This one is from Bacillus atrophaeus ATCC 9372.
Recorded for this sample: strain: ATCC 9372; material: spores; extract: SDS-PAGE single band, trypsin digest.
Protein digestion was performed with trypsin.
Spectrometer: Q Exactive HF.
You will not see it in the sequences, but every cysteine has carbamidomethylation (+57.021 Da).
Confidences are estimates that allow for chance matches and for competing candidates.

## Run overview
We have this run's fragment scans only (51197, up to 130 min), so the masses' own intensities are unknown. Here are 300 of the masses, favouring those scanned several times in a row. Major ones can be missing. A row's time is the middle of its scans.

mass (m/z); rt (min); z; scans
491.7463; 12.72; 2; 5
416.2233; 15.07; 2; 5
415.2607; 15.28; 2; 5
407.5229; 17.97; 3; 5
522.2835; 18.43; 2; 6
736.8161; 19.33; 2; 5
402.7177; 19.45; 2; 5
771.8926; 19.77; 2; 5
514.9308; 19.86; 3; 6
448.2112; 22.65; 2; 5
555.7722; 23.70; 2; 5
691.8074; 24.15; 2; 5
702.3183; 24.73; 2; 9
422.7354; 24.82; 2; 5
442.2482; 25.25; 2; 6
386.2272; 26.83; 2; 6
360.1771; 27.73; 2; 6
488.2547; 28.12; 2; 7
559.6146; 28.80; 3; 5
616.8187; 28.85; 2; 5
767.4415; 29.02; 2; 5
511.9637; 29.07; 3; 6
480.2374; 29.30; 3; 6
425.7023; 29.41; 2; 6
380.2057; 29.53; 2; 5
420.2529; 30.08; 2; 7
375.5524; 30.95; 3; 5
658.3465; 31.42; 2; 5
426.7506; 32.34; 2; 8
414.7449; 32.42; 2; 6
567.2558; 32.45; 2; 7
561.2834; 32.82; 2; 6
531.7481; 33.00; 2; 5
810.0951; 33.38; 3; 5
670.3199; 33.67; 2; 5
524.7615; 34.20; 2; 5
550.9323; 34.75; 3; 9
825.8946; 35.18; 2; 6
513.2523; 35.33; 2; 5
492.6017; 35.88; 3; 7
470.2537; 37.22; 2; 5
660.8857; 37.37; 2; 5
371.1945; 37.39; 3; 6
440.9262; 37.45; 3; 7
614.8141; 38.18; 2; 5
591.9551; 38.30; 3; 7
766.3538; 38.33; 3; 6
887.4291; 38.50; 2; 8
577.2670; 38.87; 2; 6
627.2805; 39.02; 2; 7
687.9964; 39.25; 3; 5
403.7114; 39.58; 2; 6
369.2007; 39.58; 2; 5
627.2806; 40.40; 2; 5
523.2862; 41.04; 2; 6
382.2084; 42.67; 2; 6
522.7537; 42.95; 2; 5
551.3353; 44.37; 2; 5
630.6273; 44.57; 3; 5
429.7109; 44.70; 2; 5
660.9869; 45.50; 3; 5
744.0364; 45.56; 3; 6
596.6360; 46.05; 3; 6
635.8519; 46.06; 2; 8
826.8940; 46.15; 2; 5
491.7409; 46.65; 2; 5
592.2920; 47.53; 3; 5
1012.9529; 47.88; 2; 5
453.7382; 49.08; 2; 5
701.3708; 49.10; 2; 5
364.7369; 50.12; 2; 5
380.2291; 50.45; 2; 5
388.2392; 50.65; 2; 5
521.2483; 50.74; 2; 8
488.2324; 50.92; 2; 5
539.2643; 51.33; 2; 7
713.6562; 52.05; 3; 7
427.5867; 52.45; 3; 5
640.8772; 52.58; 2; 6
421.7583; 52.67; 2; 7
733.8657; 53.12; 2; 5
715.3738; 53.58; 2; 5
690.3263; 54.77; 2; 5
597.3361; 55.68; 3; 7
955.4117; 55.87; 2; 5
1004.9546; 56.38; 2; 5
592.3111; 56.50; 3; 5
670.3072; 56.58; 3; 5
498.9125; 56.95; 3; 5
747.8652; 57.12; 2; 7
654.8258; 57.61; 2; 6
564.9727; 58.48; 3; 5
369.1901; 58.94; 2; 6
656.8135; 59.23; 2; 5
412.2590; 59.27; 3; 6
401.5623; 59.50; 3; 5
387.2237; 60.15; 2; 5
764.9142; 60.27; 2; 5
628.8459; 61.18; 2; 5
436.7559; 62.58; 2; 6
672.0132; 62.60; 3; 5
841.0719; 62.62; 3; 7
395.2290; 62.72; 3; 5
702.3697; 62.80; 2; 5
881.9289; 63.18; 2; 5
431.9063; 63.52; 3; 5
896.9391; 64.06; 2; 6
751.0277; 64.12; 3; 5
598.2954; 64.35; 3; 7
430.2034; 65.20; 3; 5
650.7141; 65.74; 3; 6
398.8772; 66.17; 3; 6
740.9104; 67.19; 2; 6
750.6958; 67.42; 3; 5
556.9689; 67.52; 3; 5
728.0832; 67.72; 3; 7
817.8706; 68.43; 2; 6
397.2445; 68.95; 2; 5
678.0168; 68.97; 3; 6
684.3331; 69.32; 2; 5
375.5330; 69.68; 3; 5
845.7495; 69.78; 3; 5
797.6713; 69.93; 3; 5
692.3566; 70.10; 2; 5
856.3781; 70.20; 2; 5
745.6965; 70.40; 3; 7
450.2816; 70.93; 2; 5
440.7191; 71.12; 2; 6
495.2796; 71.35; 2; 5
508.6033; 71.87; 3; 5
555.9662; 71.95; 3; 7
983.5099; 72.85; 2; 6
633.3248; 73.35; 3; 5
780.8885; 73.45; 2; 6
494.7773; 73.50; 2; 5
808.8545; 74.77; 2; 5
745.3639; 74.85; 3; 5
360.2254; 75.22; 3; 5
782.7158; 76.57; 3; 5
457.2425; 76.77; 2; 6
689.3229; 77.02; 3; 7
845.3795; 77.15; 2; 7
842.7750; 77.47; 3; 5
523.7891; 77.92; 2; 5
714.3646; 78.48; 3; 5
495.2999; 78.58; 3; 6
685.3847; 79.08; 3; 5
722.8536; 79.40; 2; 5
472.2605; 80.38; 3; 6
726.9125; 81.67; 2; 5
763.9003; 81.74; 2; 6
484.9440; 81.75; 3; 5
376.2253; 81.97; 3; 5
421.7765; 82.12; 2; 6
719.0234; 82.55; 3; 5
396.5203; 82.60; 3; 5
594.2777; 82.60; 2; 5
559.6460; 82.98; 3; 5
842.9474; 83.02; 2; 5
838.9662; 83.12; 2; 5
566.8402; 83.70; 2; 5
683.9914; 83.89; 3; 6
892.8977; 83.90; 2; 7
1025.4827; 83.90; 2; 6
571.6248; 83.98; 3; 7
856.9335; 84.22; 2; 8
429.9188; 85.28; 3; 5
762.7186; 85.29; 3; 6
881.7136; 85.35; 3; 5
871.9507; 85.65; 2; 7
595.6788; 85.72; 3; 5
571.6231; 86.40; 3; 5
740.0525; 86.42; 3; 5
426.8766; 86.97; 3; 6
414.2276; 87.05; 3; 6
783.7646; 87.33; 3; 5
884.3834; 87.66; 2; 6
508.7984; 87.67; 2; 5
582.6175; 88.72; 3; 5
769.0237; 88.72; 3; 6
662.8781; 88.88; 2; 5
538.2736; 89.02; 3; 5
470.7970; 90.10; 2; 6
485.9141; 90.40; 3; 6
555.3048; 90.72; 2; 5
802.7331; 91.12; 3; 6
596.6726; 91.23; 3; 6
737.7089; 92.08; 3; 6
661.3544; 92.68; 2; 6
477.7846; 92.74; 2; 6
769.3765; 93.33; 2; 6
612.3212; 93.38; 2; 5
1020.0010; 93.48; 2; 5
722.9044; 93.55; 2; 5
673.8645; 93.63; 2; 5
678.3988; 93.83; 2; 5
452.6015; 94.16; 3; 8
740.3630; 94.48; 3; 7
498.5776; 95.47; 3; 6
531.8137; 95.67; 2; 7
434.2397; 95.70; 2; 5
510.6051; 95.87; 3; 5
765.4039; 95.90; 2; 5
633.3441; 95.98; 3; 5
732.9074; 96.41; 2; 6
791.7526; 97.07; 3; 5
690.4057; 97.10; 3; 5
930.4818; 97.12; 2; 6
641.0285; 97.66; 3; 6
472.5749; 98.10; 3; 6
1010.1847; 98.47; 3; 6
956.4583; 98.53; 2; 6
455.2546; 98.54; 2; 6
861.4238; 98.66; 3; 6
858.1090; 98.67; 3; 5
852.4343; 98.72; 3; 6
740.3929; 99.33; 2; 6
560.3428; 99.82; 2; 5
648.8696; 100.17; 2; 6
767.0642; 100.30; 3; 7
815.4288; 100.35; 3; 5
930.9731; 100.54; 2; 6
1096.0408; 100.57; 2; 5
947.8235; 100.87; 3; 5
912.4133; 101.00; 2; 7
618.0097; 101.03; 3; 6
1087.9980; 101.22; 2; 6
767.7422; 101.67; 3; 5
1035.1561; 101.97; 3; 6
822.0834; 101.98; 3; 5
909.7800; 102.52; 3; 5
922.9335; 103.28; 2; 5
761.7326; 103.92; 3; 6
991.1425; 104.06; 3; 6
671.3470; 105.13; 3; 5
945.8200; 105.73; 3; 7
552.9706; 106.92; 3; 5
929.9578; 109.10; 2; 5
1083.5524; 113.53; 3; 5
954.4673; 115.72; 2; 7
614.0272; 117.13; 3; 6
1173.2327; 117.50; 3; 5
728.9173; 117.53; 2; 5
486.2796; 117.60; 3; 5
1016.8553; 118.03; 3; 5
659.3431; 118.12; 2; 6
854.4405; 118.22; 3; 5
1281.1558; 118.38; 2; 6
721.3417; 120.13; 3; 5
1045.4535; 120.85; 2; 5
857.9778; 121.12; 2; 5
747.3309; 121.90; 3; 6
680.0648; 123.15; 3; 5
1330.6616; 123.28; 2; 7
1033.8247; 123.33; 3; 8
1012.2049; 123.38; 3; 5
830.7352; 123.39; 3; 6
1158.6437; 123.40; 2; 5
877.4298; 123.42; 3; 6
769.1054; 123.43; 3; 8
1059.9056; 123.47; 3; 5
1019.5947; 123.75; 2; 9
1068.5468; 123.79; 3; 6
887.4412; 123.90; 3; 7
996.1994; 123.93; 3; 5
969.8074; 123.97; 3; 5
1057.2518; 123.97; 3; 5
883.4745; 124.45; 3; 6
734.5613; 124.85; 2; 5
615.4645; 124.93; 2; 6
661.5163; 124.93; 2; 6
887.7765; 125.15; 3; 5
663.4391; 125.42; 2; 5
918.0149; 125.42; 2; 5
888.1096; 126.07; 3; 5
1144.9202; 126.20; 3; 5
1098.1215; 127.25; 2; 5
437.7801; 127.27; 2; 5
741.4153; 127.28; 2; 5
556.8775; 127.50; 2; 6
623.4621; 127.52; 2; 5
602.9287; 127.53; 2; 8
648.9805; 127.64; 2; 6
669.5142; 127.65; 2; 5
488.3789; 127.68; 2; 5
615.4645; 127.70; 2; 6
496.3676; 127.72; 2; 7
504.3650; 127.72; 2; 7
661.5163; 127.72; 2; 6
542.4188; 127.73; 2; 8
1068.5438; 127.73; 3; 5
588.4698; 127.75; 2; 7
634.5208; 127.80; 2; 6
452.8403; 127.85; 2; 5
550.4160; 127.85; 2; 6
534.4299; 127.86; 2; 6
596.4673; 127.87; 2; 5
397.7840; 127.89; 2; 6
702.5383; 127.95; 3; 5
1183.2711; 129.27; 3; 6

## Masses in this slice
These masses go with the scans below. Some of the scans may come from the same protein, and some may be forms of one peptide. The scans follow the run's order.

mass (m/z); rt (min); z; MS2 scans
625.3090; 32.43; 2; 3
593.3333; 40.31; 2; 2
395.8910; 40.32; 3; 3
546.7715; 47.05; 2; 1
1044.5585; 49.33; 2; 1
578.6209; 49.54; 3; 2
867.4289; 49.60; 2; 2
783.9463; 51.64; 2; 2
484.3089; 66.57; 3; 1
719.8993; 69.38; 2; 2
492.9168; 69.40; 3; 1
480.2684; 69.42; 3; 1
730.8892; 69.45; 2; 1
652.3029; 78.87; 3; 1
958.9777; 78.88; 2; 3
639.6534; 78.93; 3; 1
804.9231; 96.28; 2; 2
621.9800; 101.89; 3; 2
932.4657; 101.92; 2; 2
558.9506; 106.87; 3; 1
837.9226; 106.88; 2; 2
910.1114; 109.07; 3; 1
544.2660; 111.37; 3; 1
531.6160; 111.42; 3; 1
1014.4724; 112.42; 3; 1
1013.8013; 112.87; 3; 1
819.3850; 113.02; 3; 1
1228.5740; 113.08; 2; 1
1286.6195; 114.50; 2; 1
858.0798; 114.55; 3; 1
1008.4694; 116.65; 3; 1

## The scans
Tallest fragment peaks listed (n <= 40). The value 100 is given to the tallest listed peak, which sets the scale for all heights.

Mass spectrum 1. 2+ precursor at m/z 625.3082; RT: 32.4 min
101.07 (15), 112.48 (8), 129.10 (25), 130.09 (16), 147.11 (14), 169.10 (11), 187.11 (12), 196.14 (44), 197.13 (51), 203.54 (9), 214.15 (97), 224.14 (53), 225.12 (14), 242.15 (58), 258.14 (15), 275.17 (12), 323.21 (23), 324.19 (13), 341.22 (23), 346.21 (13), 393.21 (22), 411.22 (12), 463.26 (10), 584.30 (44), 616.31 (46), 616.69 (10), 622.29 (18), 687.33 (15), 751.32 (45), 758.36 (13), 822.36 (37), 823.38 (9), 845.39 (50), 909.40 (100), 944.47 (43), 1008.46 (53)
Interpreted peaks: y1 +K 147.11, y2 +Q 275.17, y3 +A 346.21, y5 +EM(+15.99) 622.29, y6 +E 751.32, y7 +A 822.36, y8 +S 909.40, y9 +V 1008.46, b2 +QL 242.15, b3 +V 341.22, y1-H2O 129.10, y1-NH3 130.09, y2-NH3 258.14, y6-CH4SO 687.33, y7-CH4SO 758.36, y8-CH4SO 845.39, y9-CH4SO 944.47, b2-H2O 224.14, b2-NH3 225.12, b3-H2O 323.21, b3-NH3 324.19, b4-NH3 411.22, a1 101.07, a2 214.15, parent-H2O 2+ 616.31, int. VS-H2O 169.10, int. VS 187.11
Sequences that fit: {"QLVSAEEM(+15.99)AQK": "almost certain, 99%"}
From: Methylisocitrate lyase (BATR1942_10365, A0ABM5LYM6)

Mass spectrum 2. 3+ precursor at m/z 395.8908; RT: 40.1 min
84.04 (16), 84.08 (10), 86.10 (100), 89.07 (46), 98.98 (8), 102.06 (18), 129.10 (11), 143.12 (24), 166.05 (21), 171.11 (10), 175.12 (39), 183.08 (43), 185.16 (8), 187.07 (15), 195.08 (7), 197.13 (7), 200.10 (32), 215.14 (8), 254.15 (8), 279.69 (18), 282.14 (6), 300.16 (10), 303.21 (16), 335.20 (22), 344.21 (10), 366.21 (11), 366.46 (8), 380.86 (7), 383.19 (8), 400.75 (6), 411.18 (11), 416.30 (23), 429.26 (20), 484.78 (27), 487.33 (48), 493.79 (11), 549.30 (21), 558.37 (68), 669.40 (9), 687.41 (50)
Interpreted peaks: y1 +R 175.12, y2 +K 303.21, y3 +I 416.30, y4 +A 487.33, y5 +A 558.37, y5 2+ 279.69, y6 +E 687.41, y6 2+ 344.21, y7 2+ +L 400.75, y8 2+ +G 429.26, y9 2+ +E 493.79, b2 +AQ 200.10, y6-H2O 669.40, y6-H2O 2+ 335.20, y9-H2O 2+ 484.78, y10-NH3 2+ 549.30, b2-NH3 183.08, int. GL-CO 143.12, int. GL 171.11, int. EG 187.07, int. EGL-H2O 282.14, int. EGL 300.16, Imm-E-H2O 84.04, Imm-K-NH3 84.08, Imm-L/I 86.10, Imm-E 102.06
Sequences that fit: {"AQEGLEAAIKR": "almost certain, 99%"}
From: Methylisocitrate lyase (BATR1942_10365, A0ABM5LYM6)

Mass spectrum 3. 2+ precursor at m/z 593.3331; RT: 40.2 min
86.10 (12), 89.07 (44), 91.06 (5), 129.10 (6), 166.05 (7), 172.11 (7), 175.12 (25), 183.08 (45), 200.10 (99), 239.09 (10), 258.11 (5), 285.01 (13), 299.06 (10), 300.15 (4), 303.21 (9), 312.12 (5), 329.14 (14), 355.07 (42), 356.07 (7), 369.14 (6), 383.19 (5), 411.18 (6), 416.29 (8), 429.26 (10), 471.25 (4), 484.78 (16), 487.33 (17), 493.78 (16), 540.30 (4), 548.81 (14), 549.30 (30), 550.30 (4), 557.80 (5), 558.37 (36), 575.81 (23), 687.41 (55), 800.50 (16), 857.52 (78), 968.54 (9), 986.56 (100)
Same neutral mass as scan 2, in a different charge state and at about the same time. The peaks in common include that scan's y1, y2, y3, y4, y5, y6, y8 2+ and y9 2+.
Interpreted peaks: y1 +R 175.12, y2 +K 303.21, y3 +I 416.29, y4 +A 487.33, y5 +A 558.37, y6 +E 687.41, y7 +L 800.50, y8 +G 857.52, y8 2+ 429.26, y9 +E 986.56, y9 2+ 493.78, b2 +AQ 200.10, b3 +E 329.14, y9-H2O 2+ 484.78, y10-H2O 2+ 548.81, y10-NH3 2+ 549.30, b2-NH3 183.08, b3-NH3 312.12, b4-NH3 369.14, a2 172.11, int. QE 258.11, Imm-L/I 86.10
Sequences that fit: {"AQEGLEAAIKR": "almost certain, 99%"}
From: Methylisocitrate lyase (BATR1942_10365, A0ABM5LYM6)

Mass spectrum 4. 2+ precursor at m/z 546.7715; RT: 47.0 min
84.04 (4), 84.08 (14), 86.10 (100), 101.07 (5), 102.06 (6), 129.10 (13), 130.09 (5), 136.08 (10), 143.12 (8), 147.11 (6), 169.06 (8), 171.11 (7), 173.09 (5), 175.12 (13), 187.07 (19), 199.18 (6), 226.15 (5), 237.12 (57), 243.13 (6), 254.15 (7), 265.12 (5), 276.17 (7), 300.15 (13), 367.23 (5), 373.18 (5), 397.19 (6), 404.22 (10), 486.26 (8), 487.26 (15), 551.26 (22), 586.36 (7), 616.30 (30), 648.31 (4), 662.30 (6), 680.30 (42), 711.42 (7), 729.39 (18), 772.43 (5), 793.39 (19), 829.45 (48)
Interpreted peaks: y1 +R 175.12, y2 +T 276.17, y3 +Q 404.22, y4 +M(+15.99) 551.26, y5 +E 680.30, y6 +L 793.39, y6 2+ 397.19, b2 +EG 187.07, b3 +L 300.15, y4-CH4SO 487.26, y5-CH4SO 616.30, y5-H2O 662.30, y6-CH4SO 729.39, b2-H2O 169.06, a1 102.06, int. GL-CO 143.12, int. GL 171.11, int. LE 243.13, Imm-E-H2O 84.04, Imm-L/I 86.10, Imm-Q 101.07
Sequences that fit: {"EGLLEM(+15.99)QTR": "almost certain, 99%"}
From: Methylisocitrate lyase (BATR1942_10365, A0ABM5LYM6)

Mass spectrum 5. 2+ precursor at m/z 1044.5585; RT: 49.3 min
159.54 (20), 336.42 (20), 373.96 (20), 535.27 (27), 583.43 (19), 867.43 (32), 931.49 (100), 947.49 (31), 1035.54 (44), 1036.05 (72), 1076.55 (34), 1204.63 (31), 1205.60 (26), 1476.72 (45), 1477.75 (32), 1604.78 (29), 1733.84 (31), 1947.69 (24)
Interpreted peaks: y4 535.27, y8 947.49, y9 +E 1076.55, y10 +K 1204.63, y13 +GSQ 1476.72, y14 +Q 1604.78, y15 +E 1733.84, y15 2+ 867.43, y16 2+ +K 931.49, parent-H2O 2+ 1035.54, parent-NH3 2+ 1036.05
Sequences that fit: {"LIKEQGSQKEGLLEMQTR": "highly likely, 90%"}
From: Methylisocitrate lyase (BATR1942_10365, A0ABM5LYM6)

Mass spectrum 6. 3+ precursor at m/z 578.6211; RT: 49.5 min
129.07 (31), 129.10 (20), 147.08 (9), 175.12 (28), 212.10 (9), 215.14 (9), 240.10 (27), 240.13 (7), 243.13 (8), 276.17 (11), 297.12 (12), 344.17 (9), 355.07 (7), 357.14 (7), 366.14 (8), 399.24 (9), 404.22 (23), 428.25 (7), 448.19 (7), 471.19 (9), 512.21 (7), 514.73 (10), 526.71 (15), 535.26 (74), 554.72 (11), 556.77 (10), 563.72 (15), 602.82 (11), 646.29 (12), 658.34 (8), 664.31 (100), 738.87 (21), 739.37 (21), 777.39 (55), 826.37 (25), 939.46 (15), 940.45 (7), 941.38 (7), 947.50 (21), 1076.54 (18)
Against scan 5, this peptide measures about 354.26 Da lighter. The peaks in common include scan 5's y4, y8 and y9.
Interpreted peaks: y1 +R 175.12, y2 +T 276.17, y3 +Q 404.22, y4 +M 535.26, y5 +E 664.31, y6 +L 777.39, y8 +GL 947.50, y9 +E 1076.54, y10 2+ +K 602.82, y13 2+ +GSQ 738.87, y5-H2O 646.29, b2-H2O 240.10, b3-H2O 297.12, b5-H2O 512.21, b8-H2O 826.37, int. LE-CO 215.14, int. LE 243.13, int. KEGL 428.25, y13 2+ 13C 739.37
Sequences that fit: {"EQGSQKEGLLEMQTR": "almost certain, 99%"}
From: Methylisocitrate lyase (BATR1942_10365, A0ABM5LYM6)

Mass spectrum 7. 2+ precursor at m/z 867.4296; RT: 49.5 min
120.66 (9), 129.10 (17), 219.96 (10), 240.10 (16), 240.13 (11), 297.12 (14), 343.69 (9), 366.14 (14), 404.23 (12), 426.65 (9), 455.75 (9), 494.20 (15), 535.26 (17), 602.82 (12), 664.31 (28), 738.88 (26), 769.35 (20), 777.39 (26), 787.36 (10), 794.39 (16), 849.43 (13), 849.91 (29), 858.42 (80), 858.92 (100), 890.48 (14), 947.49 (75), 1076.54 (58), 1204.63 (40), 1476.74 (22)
The same neutral mass as scan 6, in a different charge state and at about the same time. Recurring here: that scan's y3, y4, y5, y6, y8, y9, y10 2+ and y13 2+.
Interpreted peaks: y3 +QTR 404.23, y4 +M 535.26, y5 +E 664.31, y6 +L 777.39, y7 +L 890.48, y8 +G 947.49, y9 +E 1076.54, y10 +K 1204.63, y10 2+ 602.82, y13 +GSQ 1476.74, y13 2+ 738.88, b7 787.36, y14-NH3 2+ 794.39, b2-H2O 240.10, b3-H2O 297.12, b7-H2O 769.35, parent-H2O 2+ 858.42, parent-NH3 2+ 858.92
Sequences that fit: {"EQGSQKEGLLEMQTR": "almost certain, 99%"}
From: Methylisocitrate lyase (BATR1942_10365, A0ABM5LYM6)

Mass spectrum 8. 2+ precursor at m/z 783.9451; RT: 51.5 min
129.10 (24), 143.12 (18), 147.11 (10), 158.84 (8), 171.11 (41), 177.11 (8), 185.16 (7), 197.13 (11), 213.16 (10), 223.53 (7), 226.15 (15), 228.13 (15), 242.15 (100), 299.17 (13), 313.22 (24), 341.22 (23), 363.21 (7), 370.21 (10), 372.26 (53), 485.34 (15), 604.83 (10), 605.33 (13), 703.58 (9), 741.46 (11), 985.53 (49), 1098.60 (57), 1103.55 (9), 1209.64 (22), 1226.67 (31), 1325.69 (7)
Interpreted peaks: y1 +K 147.11, y3 +PK 372.26, y4 +L 485.34, y6 +QQ 741.46, y8 +ED 985.53, y9 +I 1098.60, y10 +Q 1226.67, b2 +VA 171.11, b3 +A 242.15, b4 +V 341.22, y1-H2O 129.10, y10-NH3 1209.64, y10-H2O 2+ 604.83, y10-NH3 2+ 605.33, a2 143.12, a4 313.22, int. PK 226.15, int. VQ 228.13, int. AVQ 299.17, int. QQL 370.21
Sequences that fit: {"VAAVQIEDQQLPKK": "almost certain, 99%"}
From: Methylisocitrate lyase (BATR1942_10365, A0ABM5LYM6)

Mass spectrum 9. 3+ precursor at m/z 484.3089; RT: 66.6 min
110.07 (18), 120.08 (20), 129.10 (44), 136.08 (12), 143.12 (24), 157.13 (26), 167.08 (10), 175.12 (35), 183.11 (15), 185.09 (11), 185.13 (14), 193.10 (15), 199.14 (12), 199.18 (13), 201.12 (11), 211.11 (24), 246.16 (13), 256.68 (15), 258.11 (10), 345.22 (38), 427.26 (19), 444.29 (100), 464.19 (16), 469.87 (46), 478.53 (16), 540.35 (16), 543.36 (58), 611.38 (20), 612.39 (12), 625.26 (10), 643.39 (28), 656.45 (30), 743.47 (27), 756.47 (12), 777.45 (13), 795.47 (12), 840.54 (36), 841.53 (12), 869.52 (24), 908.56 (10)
Interpreted peaks: y1 +R 175.12, y2 +A 246.16, y3 +V 345.22, y4 +V 444.29, y5 +V 543.36, y6 +L 656.45, y7 +S 743.47, y8 +P 840.54, b2 +AI 185.13, b5 +KQV 540.35, b8 +APS 795.47, b9 +L 908.56, y4-NH3 427.26, b8-H2O 777.45, a2 157.13, int. PS-H2O 167.08, int. SL-H2O 183.11, int. PS 185.09, int. VV 199.14, int. SL 201.12
Sequences that fit: {"AIKQVAPSLVVVAR": "almost certain, 99%"}
From: Methylisocitrate lyase (BATR1942_10365, A0ABM5LYM6)

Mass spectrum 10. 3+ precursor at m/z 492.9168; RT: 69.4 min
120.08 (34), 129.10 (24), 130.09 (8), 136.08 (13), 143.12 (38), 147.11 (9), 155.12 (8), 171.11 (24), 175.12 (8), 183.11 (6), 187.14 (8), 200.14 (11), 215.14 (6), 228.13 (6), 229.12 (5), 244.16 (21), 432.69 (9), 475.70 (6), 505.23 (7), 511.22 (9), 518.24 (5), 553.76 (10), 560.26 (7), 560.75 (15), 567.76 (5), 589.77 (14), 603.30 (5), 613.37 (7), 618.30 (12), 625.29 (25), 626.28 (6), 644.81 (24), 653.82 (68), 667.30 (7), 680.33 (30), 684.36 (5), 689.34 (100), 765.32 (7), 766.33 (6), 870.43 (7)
Interpreted peaks: y1 +K 147.11, y2 +P 244.16, y5 +QQL 613.37, y6 +D(+37.95) 766.33, y10 2+ 618.30, y11 2+ +A 653.82, y12 2+ +A 689.34, b2 +VA 171.11, y1-H2O 129.10, y1-NH3 130.09, y9-NH3 2+ 560.26, y11-H2O 2+ 644.81, y12-H2O 2+ 680.33, a2 143.12, int. VQ-CO 200.14, int. VQ 228.13
Sequences that fit: {"VAAVQIEDQQLPK and a calcium ion in place of two protons (+37.947 Da), position not fixed by the fragments": "highly likely, 90%"}
From: Methylisocitrate lyase (BATR1942_10365, A0ABM5LYM6)

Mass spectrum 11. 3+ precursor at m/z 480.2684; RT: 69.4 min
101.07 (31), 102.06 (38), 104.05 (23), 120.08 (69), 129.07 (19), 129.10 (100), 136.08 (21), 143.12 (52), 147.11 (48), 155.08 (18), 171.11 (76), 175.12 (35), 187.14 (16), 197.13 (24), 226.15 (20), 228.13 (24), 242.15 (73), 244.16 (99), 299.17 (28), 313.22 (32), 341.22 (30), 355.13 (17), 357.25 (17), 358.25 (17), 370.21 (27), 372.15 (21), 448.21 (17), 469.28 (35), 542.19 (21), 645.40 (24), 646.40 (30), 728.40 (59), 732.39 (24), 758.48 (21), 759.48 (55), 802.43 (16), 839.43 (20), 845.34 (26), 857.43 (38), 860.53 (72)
Relative to scan 10, the neutral mass is about 37.95 Da lighter. Recurring here: that scan's b2, y1 and y2. Shifted by that mass: scan 10's y6 to 728.40.
Interpreted peaks: y1 +K 147.11, y2 +P 244.16, y3 +L 357.25, y6 +DQQ 728.40, y7 +E 857.43, b2 +VA 171.11, b3 +A 242.15, b4 +V 341.22, b5 +Q 469.28, y1-H2O 129.10, y2-H2O 226.15, y7-H2O 839.43, a2 143.12, a4 313.22, int. AVQ 299.17, int. QQL 370.21, int. DQQ 372.15, Imm-Q 101.07, Imm-E 102.06
Sequences that fit: {"VAAVQIEDQQLPK": "almost certain, 99%"}
From: Methylisocitrate lyase (BATR1942_10365, A0ABM5LYM6)

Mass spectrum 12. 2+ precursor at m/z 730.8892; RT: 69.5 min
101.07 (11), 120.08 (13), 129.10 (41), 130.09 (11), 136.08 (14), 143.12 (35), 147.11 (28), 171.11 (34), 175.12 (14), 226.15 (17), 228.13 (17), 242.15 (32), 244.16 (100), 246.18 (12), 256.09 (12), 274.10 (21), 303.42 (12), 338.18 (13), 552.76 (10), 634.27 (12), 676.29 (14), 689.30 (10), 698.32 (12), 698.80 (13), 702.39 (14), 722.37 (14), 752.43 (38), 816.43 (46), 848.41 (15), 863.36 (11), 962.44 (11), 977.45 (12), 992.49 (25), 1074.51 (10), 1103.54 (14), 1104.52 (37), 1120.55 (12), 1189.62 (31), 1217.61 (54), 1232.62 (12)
Relative to scan 11, the neutral mass is about 21.98 Da heavier. The peaks in common include scan 11's b2, b3, y1 and y2.
Interpreted peaks: y1 +K 147.11, y2 +P 244.16, y8 992.49, y9 +Q 1120.55, b2 +VA 171.11, b3 +A 242.15, b8 848.41, b10 +QQ 1104.52, b11 +L 1217.61, y1-H2O 129.10, y1-NH3 130.09, y2-H2O 226.15, y9-NH3 1103.54, a2 143.12, a11 1189.62, parent-NH3 2+ 722.37, int. VQ 228.13, Imm-Q 101.07
Sequences that fit: {"VAAVQIEDQQLPK + a sodium ion in place of a proton (+21.982 Da) (site open)": "highly likely, 90%"}
From: Methylisocitrate lyase (BATR1942_10365, A0ABM5LYM6)

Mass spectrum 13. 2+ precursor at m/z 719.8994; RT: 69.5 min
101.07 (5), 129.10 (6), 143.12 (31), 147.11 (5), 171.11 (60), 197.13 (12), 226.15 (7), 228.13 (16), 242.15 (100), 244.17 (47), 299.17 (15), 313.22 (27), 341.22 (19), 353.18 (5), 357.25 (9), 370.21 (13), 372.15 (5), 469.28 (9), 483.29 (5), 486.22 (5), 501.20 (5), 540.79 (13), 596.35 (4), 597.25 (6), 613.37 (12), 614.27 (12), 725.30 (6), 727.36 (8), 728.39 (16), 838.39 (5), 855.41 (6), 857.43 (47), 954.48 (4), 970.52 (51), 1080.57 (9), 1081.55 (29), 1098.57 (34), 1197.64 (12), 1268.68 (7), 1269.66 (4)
Same neutral mass as scan 11, at another charge and at about the same time. Shared peaks include that scan's b3, b4, b5, y1, y2, y3, y6 and y7.
Interpreted peaks: y1 +K 147.11, y2 +P 244.17, y3 +L 357.25, y5 +QQ 613.37, y6 +D 728.39, y7 +E 857.43, y8 +I 970.52, y9 +Q 1098.57, y10 +V 1197.64, y11 +A 1268.68, b2 +VA 171.11, b3 +A 242.15, b4 +V 341.22, b5 +Q 469.28, b9 954.48, y1-H2O 129.10, y2-H2O 226.15, y9-H2O 1080.57, y9-NH3 1081.55, y9-H2O 2+ 540.79, a2 143.12, a4 313.22, int. VQ 228.13, int. AVQ 299.17, int. QQL 370.21, int. DQQ 372.15, int. QIED 486.22, int. EDQQ 501.20, Imm-Q 101.07
Sequences that fit: {"VAAVQIEDQQLPK": "almost certain, 99%"}
From: Methylisocitrate lyase (BATR1942_10365, A0ABM5LYM6)

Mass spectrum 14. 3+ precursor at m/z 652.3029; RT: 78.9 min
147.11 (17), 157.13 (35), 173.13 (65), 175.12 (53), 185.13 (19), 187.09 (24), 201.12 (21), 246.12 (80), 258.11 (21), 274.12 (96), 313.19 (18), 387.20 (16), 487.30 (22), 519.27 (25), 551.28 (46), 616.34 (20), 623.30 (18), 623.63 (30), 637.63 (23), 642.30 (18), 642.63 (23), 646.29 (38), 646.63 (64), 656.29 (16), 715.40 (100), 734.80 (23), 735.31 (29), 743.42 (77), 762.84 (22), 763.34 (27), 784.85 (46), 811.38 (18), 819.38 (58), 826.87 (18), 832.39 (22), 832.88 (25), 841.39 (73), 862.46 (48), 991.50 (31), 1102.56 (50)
Interpreted peaks: y1 +R 175.12, y4 +LAQ 487.30, y5 +E 616.34, y12 2+ 735.31, y13 2+ +V 784.85, y14 2+ +I 841.39, b2 +SW 274.12, b3 +I 387.20, y14-H2O 2+ 832.39, y14-NH3 2+ 832.88, a2 246.12, parent-H2O 3+ 646.29, parent-NH3 3+ 646.63, int. LAQ 313.19
Sequences that fit: {"SWIVNQQSTQEELAQR, carrying a calcium ion in place of two protons (+37.947 Da) at an undetermined site": "about even, 40%", "anything else": "about even, 60%"}
From: Methylisocitrate lyase (BATR1942_10365, A0ABM5LYM6), if the peptide is right

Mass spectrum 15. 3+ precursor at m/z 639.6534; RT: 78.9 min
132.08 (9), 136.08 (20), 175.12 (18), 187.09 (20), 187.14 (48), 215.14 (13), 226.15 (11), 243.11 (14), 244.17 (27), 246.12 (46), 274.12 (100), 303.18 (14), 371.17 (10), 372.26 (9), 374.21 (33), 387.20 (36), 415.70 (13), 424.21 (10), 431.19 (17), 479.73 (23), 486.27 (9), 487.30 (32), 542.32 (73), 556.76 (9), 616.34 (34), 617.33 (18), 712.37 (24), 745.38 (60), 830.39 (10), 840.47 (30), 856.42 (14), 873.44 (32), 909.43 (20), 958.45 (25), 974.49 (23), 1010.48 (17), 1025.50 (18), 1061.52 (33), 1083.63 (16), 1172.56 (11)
Interpreted peaks: y1 +R 175.12, y2 +Q 303.18, y3 +A 374.21, y4 +L 487.30, y5 +E 616.34, y6 +E 745.38, y7 +Q 873.44, y8 +T 974.49, y9 +S 1061.52, b2 +SW 274.12, b3 +I 387.20, b4 +V 486.27, b7 +NQQ 856.42, b10 +STQ 1172.56, a2 246.12, int. NQ 243.11, int. NQQ 371.17
Sequences that fit: {"SWIVNQQSTQEELAQR": "almost certain, 99%"}
From: Methylisocitrate lyase (BATR1942_10365, A0ABM5LYM6)

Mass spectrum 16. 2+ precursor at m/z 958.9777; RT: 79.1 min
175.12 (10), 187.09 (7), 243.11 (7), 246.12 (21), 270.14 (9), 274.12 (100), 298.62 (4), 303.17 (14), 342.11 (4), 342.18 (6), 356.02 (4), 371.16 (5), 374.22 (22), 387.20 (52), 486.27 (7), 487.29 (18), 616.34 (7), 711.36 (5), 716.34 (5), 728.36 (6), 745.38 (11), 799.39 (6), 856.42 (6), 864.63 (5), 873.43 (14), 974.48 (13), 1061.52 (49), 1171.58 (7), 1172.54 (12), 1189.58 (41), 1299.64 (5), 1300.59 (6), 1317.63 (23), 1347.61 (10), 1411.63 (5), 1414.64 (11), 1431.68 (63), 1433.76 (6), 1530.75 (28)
Same neutral mass as scan 15, in a different charge state and at about the same time. Recurring here: scan 15's y2, y3, y4, y5, y6, y7, y8 and y9.
Interpreted peaks: y1 +R 175.12, y2 +Q 303.17, y3 +A 374.22, y4 +L 487.29, y5 +E 616.34, y6 +E 745.38, y7 +Q 873.43, y8 +T 974.48, y9 +S 1061.52, y10 +Q 1189.58, y11 +Q 1317.63, y12 +N 1431.68, y12 2+ 716.34, y13 +V 1530.75, b2 +SW 274.12, b3 +I 387.20, b4 +V 486.27, b7 +NQQ 856.42, y6-NH3 728.36, y10-H2O 1171.58, y10-NH3 1172.54, y11-H2O 1299.64, y11-NH3 1300.59, y12-NH3 1414.64, b6-NH3 711.36, a2 246.12, int. NQ 243.11, int. VNQ 342.18
Sequences that fit: {"SWIVNQQSTQEELAQR": "almost certain, 99%"}
From: Methylisocitrate lyase (BATR1942_10365, A0ABM5LYM6)

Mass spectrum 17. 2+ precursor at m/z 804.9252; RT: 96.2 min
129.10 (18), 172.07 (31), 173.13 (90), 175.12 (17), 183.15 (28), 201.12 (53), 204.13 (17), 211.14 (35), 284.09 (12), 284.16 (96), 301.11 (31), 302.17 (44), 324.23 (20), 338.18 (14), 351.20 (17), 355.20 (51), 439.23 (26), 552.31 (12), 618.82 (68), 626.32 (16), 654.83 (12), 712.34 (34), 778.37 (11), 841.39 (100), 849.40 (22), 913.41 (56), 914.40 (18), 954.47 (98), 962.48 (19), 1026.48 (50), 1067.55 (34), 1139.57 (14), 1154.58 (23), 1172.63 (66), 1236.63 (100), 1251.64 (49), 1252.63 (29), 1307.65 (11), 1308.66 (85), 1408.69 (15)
Interpreted peaks: y2 +GK 204.13, y3 +F 351.20, y8 913.41, y9 +L 1026.48, y10 +L 1139.57, y11 +P 1236.63, y11 2+ 618.82, y12 +A 1307.65, y13 +T 1408.69, b2 +SI 201.12, b3 +T 302.17, y1-H2O 129.10, y7-CH4SO 778.37, y11-CH4SO 1172.63, b3-H2O 284.16, b4-H2O 355.20, a2 173.13, int. PL-CO 183.15, int. PL 211.14, int. PLL 324.23
Sequences that fit: {"SITAPLLANM(+15.99)TEFGK": "highly likely, 90%"}
From: Methylisocitrate lyase (BATR1942_10365, A0ABM5LYM6)

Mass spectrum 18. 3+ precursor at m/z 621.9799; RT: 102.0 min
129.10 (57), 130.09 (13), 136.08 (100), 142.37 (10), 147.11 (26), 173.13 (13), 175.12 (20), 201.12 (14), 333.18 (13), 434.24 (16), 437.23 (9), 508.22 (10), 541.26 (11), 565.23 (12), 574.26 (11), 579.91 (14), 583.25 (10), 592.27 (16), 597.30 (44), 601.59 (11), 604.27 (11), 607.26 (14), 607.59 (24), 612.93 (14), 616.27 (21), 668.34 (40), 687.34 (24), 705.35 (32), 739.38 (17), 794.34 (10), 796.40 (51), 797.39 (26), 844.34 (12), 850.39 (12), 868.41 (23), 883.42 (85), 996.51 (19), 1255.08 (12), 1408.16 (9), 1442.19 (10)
Interpreted peaks: y1 +R 175.12, y3 +AS 333.18, y4 +T 434.24, y5 +Y 597.30, y6 +A 668.34, y7 +A 739.38, y8 +G 796.40, y9 +S 883.42, y10 +L 996.51, b6 592.27, b7 +I 705.35, b8 +Y 868.41, b6-H2O 574.26, b7-H2O 687.34, b8-H2O 850.39, int. LS-CO 173.13, int. LS 201.12, Imm-Y 136.08
Sequences that fit: {"QTGFSAIYLSGAAYTASR": "almost certain, 99%"}
From: Methylisocitrate lyase (BATR1942_10365, A0ABM5LYM6)

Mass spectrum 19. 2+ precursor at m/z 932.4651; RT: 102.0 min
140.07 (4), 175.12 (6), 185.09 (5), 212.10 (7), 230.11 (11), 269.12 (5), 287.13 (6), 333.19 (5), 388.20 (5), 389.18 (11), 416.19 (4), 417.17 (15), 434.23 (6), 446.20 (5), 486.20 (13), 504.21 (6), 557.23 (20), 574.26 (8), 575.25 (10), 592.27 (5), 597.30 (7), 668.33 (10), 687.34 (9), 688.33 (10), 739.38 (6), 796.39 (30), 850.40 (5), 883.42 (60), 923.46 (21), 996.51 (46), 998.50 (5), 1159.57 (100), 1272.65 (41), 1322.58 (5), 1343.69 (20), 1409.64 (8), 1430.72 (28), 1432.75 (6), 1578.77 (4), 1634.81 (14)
Same neutral mass as scan 18, in a different charge state and at about the same time. Shared peaks include scan 18's y3, y4, y5, y6, y7, y8, y9 and y10.
Interpreted peaks: y1 +R 175.12, y3 +AS 333.19, y4 +T 434.23, y5 +Y 597.30, y6 +A 668.33, y7 +A 739.38, y8 +G 796.39, y9 +S 883.42, y10 +L 996.51, y11 +Y 1159.57, y12 +I 1272.65, y13 +A 1343.69, y14 +S 1430.72, y16 +GF 1634.81, b2 +QT 230.11, b3 +G 287.13, b6 +FSA 592.27, b2-H2O 212.10, b3-H2O 269.12, b4-H2O 416.19, b4-NH3 417.17, b5-NH3 504.21, b6-H2O 574.26, b6-NH3 575.25, b7-H2O 687.34, b7-NH3 688.33, parent-H2O 2+ 923.46
Sequences that fit: {"QTGFSAIYLSGAAYTASR": "almost certain, 99%"}
From: Methylisocitrate lyase (BATR1942_10365, A0ABM5LYM6)

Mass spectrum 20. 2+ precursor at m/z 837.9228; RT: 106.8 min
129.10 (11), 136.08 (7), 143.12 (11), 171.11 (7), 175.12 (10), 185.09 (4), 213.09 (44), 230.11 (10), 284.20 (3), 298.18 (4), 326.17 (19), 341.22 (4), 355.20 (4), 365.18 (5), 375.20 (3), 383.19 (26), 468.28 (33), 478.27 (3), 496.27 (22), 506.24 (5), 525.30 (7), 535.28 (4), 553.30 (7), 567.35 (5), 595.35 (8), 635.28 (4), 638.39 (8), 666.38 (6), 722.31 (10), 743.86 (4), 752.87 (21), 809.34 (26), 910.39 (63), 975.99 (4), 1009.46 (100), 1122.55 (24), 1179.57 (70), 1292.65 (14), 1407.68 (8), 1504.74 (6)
Interpreted peaks: y1 +R 175.12, y3 +AE 375.20, y4 +M 506.24, y5 +E 635.28, y6 +S 722.31, y7 +S 809.34, y8 +T 910.39, y9 +V 1009.46, y10 +I 1122.55, y11 +G 1179.57, y12 +L 1292.65, y13 +D 1407.68, y14 +P 1504.74, y14 2+ 752.87, b2 +GL 171.11, b4 +PD 383.19, b5 +L 496.27, b6 +G 553.30, b7 +I 666.38, y14-H2O 2+ 743.86, b4-H2O 365.18, b5-H2O 478.27, b6-H2O 535.28, a2 143.12, a4 355.20, a5 468.28, a6 525.30, a7 638.39, int. PD-CO 185.09, int. PD 213.09, int. LGI 284.20, int. LPD 326.17, int. PDLGIV 595.35
Sequences that fit: {"GLPDLGIVTSSEMAER": "almost certain, 99%"}
From: Methylisocitrate lyase (BATR1942_10365, A0ABM5LYM6)

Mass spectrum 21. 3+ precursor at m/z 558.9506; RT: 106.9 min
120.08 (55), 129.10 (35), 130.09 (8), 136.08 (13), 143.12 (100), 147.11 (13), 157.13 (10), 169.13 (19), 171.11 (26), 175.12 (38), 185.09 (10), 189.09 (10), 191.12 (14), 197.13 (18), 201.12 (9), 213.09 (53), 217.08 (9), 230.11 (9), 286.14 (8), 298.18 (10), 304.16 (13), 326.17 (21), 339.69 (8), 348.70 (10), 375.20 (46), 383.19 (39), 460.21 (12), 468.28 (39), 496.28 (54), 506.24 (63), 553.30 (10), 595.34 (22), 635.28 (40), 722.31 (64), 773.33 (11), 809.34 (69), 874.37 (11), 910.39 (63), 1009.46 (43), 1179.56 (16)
The same neutral mass as scan 20, at another charge and at about the same time. Recurring here: scan 20's y3, y4, y5, y6, y7, y8, y9 and y11.
Interpreted peaks: y1 +R 175.12, y2 +E 304.16, y3 +A 375.20, y4 +M 506.24, y5 +E 635.28, y6 +S 722.31, y7 +S 809.34, y8 +T 910.39, y9 +V 1009.46, y11 +GI 1179.56, b2 +GL 171.11, b4 +PD 383.19, b5 +L 496.28, b6 +G 553.30, a2 143.12, a5 468.28, int. PD-CO 185.09, int. TS 189.09, int. VT 201.12, int. PD 213.09, int. SE 217.08, int. DLG 286.14, int. LPD 326.17, int. PDLGIV 595.34
Sequences that fit: {"GLPDLGIVTSSEMAER": "almost certain, 99%"}
From: Methylisocitrate lyase (BATR1942_10365, A0ABM5LYM6)

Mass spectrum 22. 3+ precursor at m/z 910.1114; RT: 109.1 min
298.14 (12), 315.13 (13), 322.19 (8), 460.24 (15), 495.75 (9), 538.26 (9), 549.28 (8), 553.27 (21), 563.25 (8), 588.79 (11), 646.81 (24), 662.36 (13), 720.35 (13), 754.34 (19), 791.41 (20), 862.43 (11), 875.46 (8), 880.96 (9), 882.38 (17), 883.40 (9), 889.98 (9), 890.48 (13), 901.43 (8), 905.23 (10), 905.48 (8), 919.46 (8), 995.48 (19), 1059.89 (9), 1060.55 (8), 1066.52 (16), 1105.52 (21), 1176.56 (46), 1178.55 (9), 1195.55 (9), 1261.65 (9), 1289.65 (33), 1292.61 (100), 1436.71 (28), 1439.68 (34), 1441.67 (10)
Interpreted peaks: y2 +FR 322.19, y4 +SE 538.26, y6 +SE 754.34, y8 +LQ 995.48, y9 +A 1066.52, y10 +E 1195.55, y11 +P 1292.61, y11 2+ 646.81, y12 +F 1439.68, y12 2+ 720.35, b5 549.28, b6 +I 662.36, b7 +E 791.41, b8 +A 862.43, b9 +G 919.46, b9 2+ 460.24, b10 2+ +A 495.75, b11 +D 1105.52, b11 2+ 553.27, b12 +A 1176.56, b12 2+ 588.79, b13 +I 1289.65, b14 +F 1436.71, y10-NH3 1178.55, a13 1261.65, int. PEA 298.14, int. AGAD 315.13
Sequences that fit: {"RSAAYIEAGADAIFPEALQSESEFR": "almost certain, 99%"}
From: Methylisocitrate lyase (BATR1942_10365, A0ABM5LYM6)

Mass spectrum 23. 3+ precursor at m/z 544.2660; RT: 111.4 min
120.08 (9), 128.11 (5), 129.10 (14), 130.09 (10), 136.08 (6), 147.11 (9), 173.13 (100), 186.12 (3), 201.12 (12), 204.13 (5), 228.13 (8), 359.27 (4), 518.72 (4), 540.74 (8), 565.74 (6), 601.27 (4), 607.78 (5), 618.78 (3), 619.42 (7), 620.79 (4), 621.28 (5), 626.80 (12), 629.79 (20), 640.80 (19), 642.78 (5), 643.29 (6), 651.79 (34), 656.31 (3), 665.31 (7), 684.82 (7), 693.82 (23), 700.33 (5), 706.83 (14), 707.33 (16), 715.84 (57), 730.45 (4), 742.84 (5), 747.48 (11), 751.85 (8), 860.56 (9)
Interpreted peaks: y1 +K 147.11, y2 +G 204.13, y12 2+ 665.31, y13 2+ +T 715.84, b2 +SI 201.12, y1-H2O 129.10, y1-NH3 130.09, y2-H2O 186.12, y11-H2O 2+ 620.79, y11-NH3 2+ 621.28, y12-H2O 2+ 656.31, y13-H2O 2+ 706.83, a2 173.13, Imm-F 120.08, y13-H2O 2+ 13C 707.33
Sequences that fit: {"SITAPLLANMTEFGK with a calcium ion in place of two protons (+37.947 Da) (unlocalised)": "about even, 40%", "anything else": "about even, 60%"}
From: Methylisocitrate lyase (BATR1942_10365, A0ABM5LYM6), if the peptide is right

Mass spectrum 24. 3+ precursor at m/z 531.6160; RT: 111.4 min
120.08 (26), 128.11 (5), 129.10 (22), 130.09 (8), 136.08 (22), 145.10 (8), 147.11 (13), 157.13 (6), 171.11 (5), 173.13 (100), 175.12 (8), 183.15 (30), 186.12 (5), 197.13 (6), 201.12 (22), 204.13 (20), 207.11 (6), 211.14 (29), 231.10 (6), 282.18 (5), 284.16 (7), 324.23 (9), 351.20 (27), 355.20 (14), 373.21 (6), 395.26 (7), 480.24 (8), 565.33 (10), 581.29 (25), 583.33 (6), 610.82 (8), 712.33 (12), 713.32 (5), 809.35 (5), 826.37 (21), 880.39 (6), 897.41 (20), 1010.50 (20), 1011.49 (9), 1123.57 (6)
Compared with scan 17, the neutral mass is about 16.01 Da lighter. Shared peaks include scan 17's b2, y2 and y3. Moved by the same mass, divided by the ion's charge: that scan's y8 to 897.41, y9 to 1010.50, y10 to 1123.57, y11 2+ to 610.82.
Interpreted peaks: y1 +K 147.11, y2 +G 204.13, y3 +F 351.20, y4 +E 480.24, y5 +T 581.29, y6 +M 712.33, y7 +N 826.37, y8 +A 897.41, y9 +L 1010.50, y10 +L 1123.57, y11 2+ +P 610.82, b2 +SI 201.12, b4 +TA 373.21, b6 +PL 583.33, y1-H2O 129.10, y1-NH3 130.09, y2-H2O 186.12, y7-NH3 809.35, y8-NH3 880.39, b3-H2O 284.16, b4-H2O 355.20, b6-H2O 565.33, a2 173.13, int. PL-CO 183.15, int. PL 211.14, int. TE 231.10, int. APL 282.18, int. PLL 324.23, int. APLL 395.26, Imm-F 120.08
Sequences that fit: {"SITAPLLANMTEFGK": "almost certain, 99%"}
From: Methylisocitrate lyase (BATR1942_10365, A0ABM5LYM6)

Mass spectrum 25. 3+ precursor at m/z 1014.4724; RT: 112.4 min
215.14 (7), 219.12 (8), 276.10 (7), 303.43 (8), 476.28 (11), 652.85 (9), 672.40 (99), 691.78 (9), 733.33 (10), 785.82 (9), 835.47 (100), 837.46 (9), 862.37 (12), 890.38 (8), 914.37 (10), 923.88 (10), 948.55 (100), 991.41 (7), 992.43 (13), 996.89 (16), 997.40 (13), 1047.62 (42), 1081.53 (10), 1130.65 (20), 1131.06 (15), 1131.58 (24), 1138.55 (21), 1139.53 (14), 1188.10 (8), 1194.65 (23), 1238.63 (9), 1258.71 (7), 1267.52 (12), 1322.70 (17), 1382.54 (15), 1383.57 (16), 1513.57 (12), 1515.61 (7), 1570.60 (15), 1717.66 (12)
Interpreted peaks: y4 476.28, y6 +PV 672.40, y7 +Y 835.47, y8 +I 948.55, y9 +V 1047.62, y10 +M(+15.99) 1194.65, y11 +Q 1322.70, b6 733.33, b7 +E 862.37, b8 +E 991.41, b10 +FE 1267.52, b11 +D 1382.54, b11 2+ 691.78, b12 +M 1513.57, b13 +G 1570.60, b13 2+ 785.82, b14 +F 1717.66, b16 2+ +QM(+15.99) 996.89, y10-CH4SO 1130.65, y11-CH4SO 1258.71, y11-H2O 2+ 652.85, b15-H2O 2+ 914.37, int. QM(+15.99) 276.10
Sequences that fit: {"TPYYHAEEFEDMGFQM(+15.99)VIYPVTSLR as its M+2 isotope": "almost certain, 99%"}
From: Methylisocitrate lyase (BATR1942_10365, A0ABM5LYM6)

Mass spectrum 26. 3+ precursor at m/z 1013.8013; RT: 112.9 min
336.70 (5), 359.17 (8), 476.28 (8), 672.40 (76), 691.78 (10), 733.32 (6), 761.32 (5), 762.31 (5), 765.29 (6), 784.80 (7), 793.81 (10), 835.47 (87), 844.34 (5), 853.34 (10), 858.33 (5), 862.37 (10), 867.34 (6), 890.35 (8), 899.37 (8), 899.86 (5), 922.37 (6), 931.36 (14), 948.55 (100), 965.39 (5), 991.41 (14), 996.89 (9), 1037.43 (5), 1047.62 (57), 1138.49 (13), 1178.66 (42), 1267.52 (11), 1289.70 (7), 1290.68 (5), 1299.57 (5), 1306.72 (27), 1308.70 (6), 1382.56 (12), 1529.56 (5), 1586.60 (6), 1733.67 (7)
Interpreted peaks: y4 476.28, y6 +PV 672.40, y6 2+ 336.70, y7 +Y 835.47, y8 +I 948.55, y9 +V 1047.62, y10 +M 1178.66, y11 +Q 1306.72, b6 733.32, b7 +E 862.37, b8 +E 991.41, b9 +F 1138.49, b10 +E 1267.52, b11 +D 1382.56, b11 2+ 691.78, b12 +M(+15.99) 1529.56, b12 2+ 765.29, b13 +G 1586.60, b13 2+ 793.81, b14 +F 1733.67, b14 2+ 867.34, b15 2+ +Q 931.36, b16 2+ +M 996.89, y11-NH3 1289.70, b13-H2O 2+ 784.80, b14-H2O 2+ 858.33, b15-H2O 2+ 922.37, b17-H2O 2+ 1037.43, int. QMV 359.17, int. PYYHAE 761.32
Sequences that fit: {"TPYYHAEEFEDM(+15.99)GFQMVIYPVTSLR": "almost certain, 99%"}
From: Methylisocitrate lyase (BATR1942_10365, A0ABM5LYM6)

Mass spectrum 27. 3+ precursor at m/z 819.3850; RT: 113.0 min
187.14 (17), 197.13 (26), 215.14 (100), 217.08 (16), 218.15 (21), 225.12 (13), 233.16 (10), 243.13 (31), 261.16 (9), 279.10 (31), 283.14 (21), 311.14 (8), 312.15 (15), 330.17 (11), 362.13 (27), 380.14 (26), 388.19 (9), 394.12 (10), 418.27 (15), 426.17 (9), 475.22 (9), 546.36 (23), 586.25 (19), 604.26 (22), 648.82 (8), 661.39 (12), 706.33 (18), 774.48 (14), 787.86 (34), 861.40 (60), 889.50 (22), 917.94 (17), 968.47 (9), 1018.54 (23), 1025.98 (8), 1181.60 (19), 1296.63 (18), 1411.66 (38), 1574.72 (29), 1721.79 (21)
Interpreted peaks: y2 +AK 218.15, y4 +SI 418.27, y5 +K 546.36, y6 +D 661.39, y7 +L 774.48, y8 +D 889.50, y9 +E 1018.54, y10 +Y 1181.60, y11 +D 1296.63, y11 2+ 648.82, y12 +D 1411.66, y12 2+ 706.33, y13 +Y 1574.72, y13 2+ 787.86, y14 +F 1721.79, y14 2+ 861.40, y15 2+ +I 917.94, y16 2+ +T 968.47, y17 2+ +D 1025.98, b2 +EL 243.13, b2-H2O 225.12, b3-H2O 388.19, b5-H2O 604.26, a2 215.14, int. DT 217.08, int. IF-CO 233.16, int. IF 261.16, int. YD 279.10, int. FY-CO 283.14, int. FY 311.14, int. DTI-H2O 312.15, int. DTI 330.17, int. YDT-H2O 362.13, int. YDT 380.14, int. YDD 394.12, int. FYD 426.17
Sequences that fit: {"ELYDTIFYDDYEDLDKSIAK": "almost certain, 99%"}
From: Methylisocitrate lyase (BATR1942_10365, A0ABM5LYM6)

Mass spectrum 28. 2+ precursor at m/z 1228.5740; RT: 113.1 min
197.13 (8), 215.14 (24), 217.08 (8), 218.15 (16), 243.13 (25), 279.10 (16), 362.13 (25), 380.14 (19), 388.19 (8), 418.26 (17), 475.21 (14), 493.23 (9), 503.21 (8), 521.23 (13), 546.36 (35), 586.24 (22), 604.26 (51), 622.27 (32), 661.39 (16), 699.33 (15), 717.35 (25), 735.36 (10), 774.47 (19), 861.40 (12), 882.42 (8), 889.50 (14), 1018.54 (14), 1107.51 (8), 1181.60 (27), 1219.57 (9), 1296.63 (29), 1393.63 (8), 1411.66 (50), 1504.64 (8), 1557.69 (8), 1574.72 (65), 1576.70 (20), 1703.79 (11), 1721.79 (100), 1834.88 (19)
Same neutral mass as scan 27, in a different charge state and at about the same time. The peaks in common include scan 27's y8, y9, y10, y11, y12, y13, y14 and y14 2+.
Interpreted peaks: y2 +AK 218.15, y4 +SI 418.26, y5 +K 546.36, y6 +D 661.39, y7 +L 774.47, y8 +D 889.50, y9 +E 1018.54, y10 +Y 1181.60, y11 +D 1296.63, y12 +D 1411.66, y13 +Y 1574.72, y14 +F 1721.79, y14 2+ 861.40, y15 +I 1834.88, y18 2+ +YDT 1107.51, b2 +EL 243.13, b4 +YD 521.23, b5 +T 622.27, b6 +I 735.36, b7 +F 882.42, y13-NH3 1557.69, y14-H2O 1703.79, b3-H2O 388.19, b4-H2O 503.21, b5-H2O 604.26, b6-H2O 717.35, a2 215.14, a4 493.23, parent-H2O 2+ 1219.57, int. DT 217.08, int. YD 279.10, int. YDT-H2O 362.13, int. YDT 380.14
Sequences that fit: {"ELYDTIFYDDYEDLDKSIAK": "almost certain, 99%"}
From: Methylisocitrate lyase (BATR1942_10365, A0ABM5LYM6)

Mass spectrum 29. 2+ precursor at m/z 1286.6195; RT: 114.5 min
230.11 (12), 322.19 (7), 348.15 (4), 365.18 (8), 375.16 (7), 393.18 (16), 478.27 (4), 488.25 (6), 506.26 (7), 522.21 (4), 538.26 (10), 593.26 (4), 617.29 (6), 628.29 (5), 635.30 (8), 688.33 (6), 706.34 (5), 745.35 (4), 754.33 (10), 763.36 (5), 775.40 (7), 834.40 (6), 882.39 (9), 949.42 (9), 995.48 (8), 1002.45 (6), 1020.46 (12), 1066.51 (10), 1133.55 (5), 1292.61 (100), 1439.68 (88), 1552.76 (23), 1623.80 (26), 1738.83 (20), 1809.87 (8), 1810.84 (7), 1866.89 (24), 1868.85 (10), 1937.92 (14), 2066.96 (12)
Relative to scan 22, this peptide measures about 156.09 Da lighter. The peaks in common include scan 22's y2, y4, y6, y8, y9, y11 and y12. Shifted by that mass: that scan's b6 to 506.26 (b5 here), b8 to 706.34 (b7 here), b9 to 763.36 (b8 here), b11 to 949.42 (b10 here), b12 to 1020.46 (b11 here).
Interpreted peaks: y2 +FR 322.19, y4 +SE 538.26, y6 +SE 754.33, y7 +Q 882.39, y8 +L 995.48, y9 +A 1066.51, y11 +PE 1292.61, y12 +F 1439.68, y13 +I 1552.76, y14 +A 1623.80, y15 +D 1738.83, y16 +A 1809.87, y17 +G 1866.89, y18 +A 1937.92, y19 +E 2066.96, b3 +SAA 230.11, b4 +Y 393.18, b5 +I 506.26, b6 +E 635.30, b7 +A 706.34, b8 +G 763.36, b9 +A 834.40, b10 +D 949.42, b11 +A 1020.46, b12 +I 1133.55, b4-H2O 375.16, b5-H2O 488.25, b6-H2O 617.29, b7-H2O 688.33, b8-H2O 745.35, b11-H2O 1002.45, a4 365.18, a5 478.27
Sequences that fit: {"SAAYIEAGADAIFPEALQSESEFR": "almost certain, 99%"}
From: Methylisocitrate lyase (BATR1942_10365, A0ABM5LYM6)

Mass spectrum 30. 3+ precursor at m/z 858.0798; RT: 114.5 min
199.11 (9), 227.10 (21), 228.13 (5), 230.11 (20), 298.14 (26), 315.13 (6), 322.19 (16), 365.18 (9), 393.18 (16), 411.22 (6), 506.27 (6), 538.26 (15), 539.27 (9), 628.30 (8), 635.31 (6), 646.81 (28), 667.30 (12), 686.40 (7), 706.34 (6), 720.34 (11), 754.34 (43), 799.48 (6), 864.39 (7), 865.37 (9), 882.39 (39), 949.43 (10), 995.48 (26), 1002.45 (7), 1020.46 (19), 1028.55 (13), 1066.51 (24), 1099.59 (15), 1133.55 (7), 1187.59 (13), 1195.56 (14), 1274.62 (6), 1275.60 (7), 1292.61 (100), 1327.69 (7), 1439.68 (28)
Same neutral mass as scan 29, in a different charge state and at about the same time. The peaks in common include scan 29's y2, y4, y6, y7, y8, y9, y11 and y12.
Interpreted peaks: y2 +FR 322.19, y4 +SE 538.26, y5 +E 667.30, y6 +S 754.34, y7 +Q 882.39, y8 +L 995.48, y9 +A 1066.51, y10 +E 1195.56, y11 +P 1292.61, y11 2+ 646.81, y12 +F 1439.68, y12 2+ 720.34, b3 +SAA 230.11, b4 +Y 393.18, b5 +I 506.27, b6 +E 635.31, b7 +A 706.34, b10 +GAD 949.43, b11 +A 1020.46, b12 +I 1133.55, y7-H2O 864.39, y7-NH3 865.37, b11-H2O 1002.45, a4 365.18, int. PE-CO 199.11, int. PE 227.10, int. PEA 298.14, int. AGAD 315.13, int. PEAL 411.22
Sequences that fit: {"SAAYIEAGADAIFPEALQSESEFR": "almost certain, 99%"}
From: Methylisocitrate lyase (BATR1942_10365, A0ABM5LYM6)

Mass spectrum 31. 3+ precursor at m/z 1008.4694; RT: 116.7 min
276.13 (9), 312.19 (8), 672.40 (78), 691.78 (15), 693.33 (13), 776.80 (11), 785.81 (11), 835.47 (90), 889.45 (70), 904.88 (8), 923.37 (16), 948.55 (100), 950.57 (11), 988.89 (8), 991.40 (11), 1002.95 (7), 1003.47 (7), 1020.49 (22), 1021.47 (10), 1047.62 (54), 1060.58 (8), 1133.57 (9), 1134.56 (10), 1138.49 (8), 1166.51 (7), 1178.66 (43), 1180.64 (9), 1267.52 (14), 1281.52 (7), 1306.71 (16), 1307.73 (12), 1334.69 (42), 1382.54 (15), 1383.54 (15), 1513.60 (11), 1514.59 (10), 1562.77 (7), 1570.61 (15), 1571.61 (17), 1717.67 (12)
Relative to scan 26, this peptide measures about 16.00 Da lighter. Shared peaks include scan 26's b11, b11 2+, y6, y7, y8, y9, y10 and y11. Moved by the same mass, divided by the ion's charge: that scan's b13 to 1570.61, b13 2+ to 785.81, b14 to 1717.67, b15 2+ to 923.37, b16 2+ to 988.89.
Interpreted peaks: y6 672.40, y7 +Y 835.47, y8 +I 948.55, y9 +V 1047.62, y10 +M 1178.66, y11 +Q 1306.71, b8 991.40, b9 +F 1138.49, b10 +E 1267.52, b11 +D 1382.54, b11 2+ 691.78, b12 +M 1513.60, b13 +G 1570.61, b13 2+ 785.81, b14 +F 1717.67, b15 2+ +Q 923.37, b16 2+ +M 988.89, b13-H2O 2+ 776.80, int. FQ 276.13, b11 13C 1383.54, b13 13C 1571.61
Sequences that fit: {"TPYYHAEEFEDMGFQMVIYPVTSLR": "almost certain, 99%"}
From: Methylisocitrate lyase (BATR1942_10365, A0ABM5LYM6)

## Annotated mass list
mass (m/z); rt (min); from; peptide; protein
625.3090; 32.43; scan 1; QLVSAEEM(+15.99)AQK; Methylisocitrate lyase (A0ABM5LYM6)
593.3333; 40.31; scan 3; AQEGLEAAIKR; Methylisocitrate lyase (A0ABM5LYM6)
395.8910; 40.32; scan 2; AQEGLEAAIKR; Methylisocitrate lyase (A0ABM5LYM6)
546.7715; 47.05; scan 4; EGLLEM(+15.99)QTR; Methylisocitrate lyase (A0ABM5LYM6)
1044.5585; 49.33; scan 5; LIKEQGSQKEGLLEMQTR; Methylisocitrate lyase (A0ABM5LYM6)
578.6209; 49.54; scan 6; EQGSQKEGLLEMQTR; Methylisocitrate lyase (A0ABM5LYM6)
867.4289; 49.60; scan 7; EQGSQKEGLLEMQTR; Methylisocitrate lyase (A0ABM5LYM6)
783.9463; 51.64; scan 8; VAAVQIEDQQLPKK; Methylisocitrate lyase (A0ABM5LYM6)
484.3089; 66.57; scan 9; AIKQVAPSLVVVAR; Methylisocitrate lyase (A0ABM5LYM6)
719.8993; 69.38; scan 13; VAAVQIEDQQLPK; Methylisocitrate lyase (A0ABM5LYM6)
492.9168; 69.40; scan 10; VAAVQIEDQQLPK with a calcium ion in place of two protons (+37.947 Da) (unlocalised); Methylisocitrate lyase (A0ABM5LYM6)
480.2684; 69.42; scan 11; VAAVQIEDQQLPK; Methylisocitrate lyase (A0ABM5LYM6)
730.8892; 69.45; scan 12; VAAVQIEDQQLPK with a sodium ion in place of a proton (+21.982 Da); the site is not settled; Methylisocitrate lyase (A0ABM5LYM6)
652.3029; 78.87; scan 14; SWIVNQQSTQEELAQR plus a calcium ion in place of two protons (+37.947 Da), site not determined (only a guess); Methylisocitrate lyase (A0ABM5LYM6), if the peptide is right
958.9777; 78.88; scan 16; SWIVNQQSTQEELAQR; Methylisocitrate lyase (A0ABM5LYM6)
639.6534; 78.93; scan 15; SWIVNQQSTQEELAQR; Methylisocitrate lyase (A0ABM5LYM6)
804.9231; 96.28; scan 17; SITAPLLANM(+15.99)TEFGK; Methylisocitrate lyase (A0ABM5LYM6)
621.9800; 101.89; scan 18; QTGFSAIYLSGAAYTASR; Methylisocitrate lyase (A0ABM5LYM6)
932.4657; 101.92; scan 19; QTGFSAIYLSGAAYTASR; Methylisocitrate lyase (A0ABM5LYM6)
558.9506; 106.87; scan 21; GLPDLGIVTSSEMAER; Methylisocitrate lyase (A0ABM5LYM6)
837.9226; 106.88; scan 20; GLPDLGIVTSSEMAER; Methylisocitrate lyase (A0ABM5LYM6)
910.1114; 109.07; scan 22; RSAAYIEAGADAIFPEALQSESEFR; Methylisocitrate lyase (A0ABM5LYM6)
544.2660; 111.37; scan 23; SITAPLLANMTEFGK, carrying a calcium ion in place of two protons (+37.947 Da) at an undetermined site (only a guess); Methylisocitrate lyase (A0ABM5LYM6), if the peptide is right
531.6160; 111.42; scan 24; SITAPLLANMTEFGK; Methylisocitrate lyase (A0ABM5LYM6)
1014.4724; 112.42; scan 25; TPYYHAEEFEDMGFQM(+15.99)VIYPVTSLR as its M+2 isotope; Methylisocitrate lyase (A0ABM5LYM6)
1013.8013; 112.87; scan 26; TPYYHAEEFEDM(+15.99)GFQMVIYPVTSLR; Methylisocitrate lyase (A0ABM5LYM6)
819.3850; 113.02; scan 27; ELYDTIFYDDYEDLDKSIAK; Methylisocitrate lyase (A0ABM5LYM6)
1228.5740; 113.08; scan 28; ELYDTIFYDDYEDLDKSIAK; Methylisocitrate lyase (A0ABM5LYM6)
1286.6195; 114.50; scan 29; SAAYIEAGADAIFPEALQSESEFR; Methylisocitrate lyase (A0ABM5LYM6)
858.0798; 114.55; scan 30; SAAYIEAGADAIFPEALQSESEFR; Methylisocitrate lyase (A0ABM5LYM6)
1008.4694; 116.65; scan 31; TPYYHAEEFEDMGFQMVIYPVTSLR; Methylisocitrate lyase (A0ABM5LYM6)

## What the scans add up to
- Scans 1, 2, 3, 4, 5, 6, 7, 8, 9, 10, 11, 12, 13, 15, 16, 17, 18, 19, 20, 21, 22, 24, 25, 26, 27, 28, 29, 30 and 31: 16 peptides of Methylisocitrate lyase (BATR1942_10365, A0ABM5LYM6). These scans cover residues 2-17, 44-77, 115-128, 136-146, 149-162, 167-201, 206-245, 257-274 and 276-295 of its 301 residues. Scans 14 and 23 may belong here too.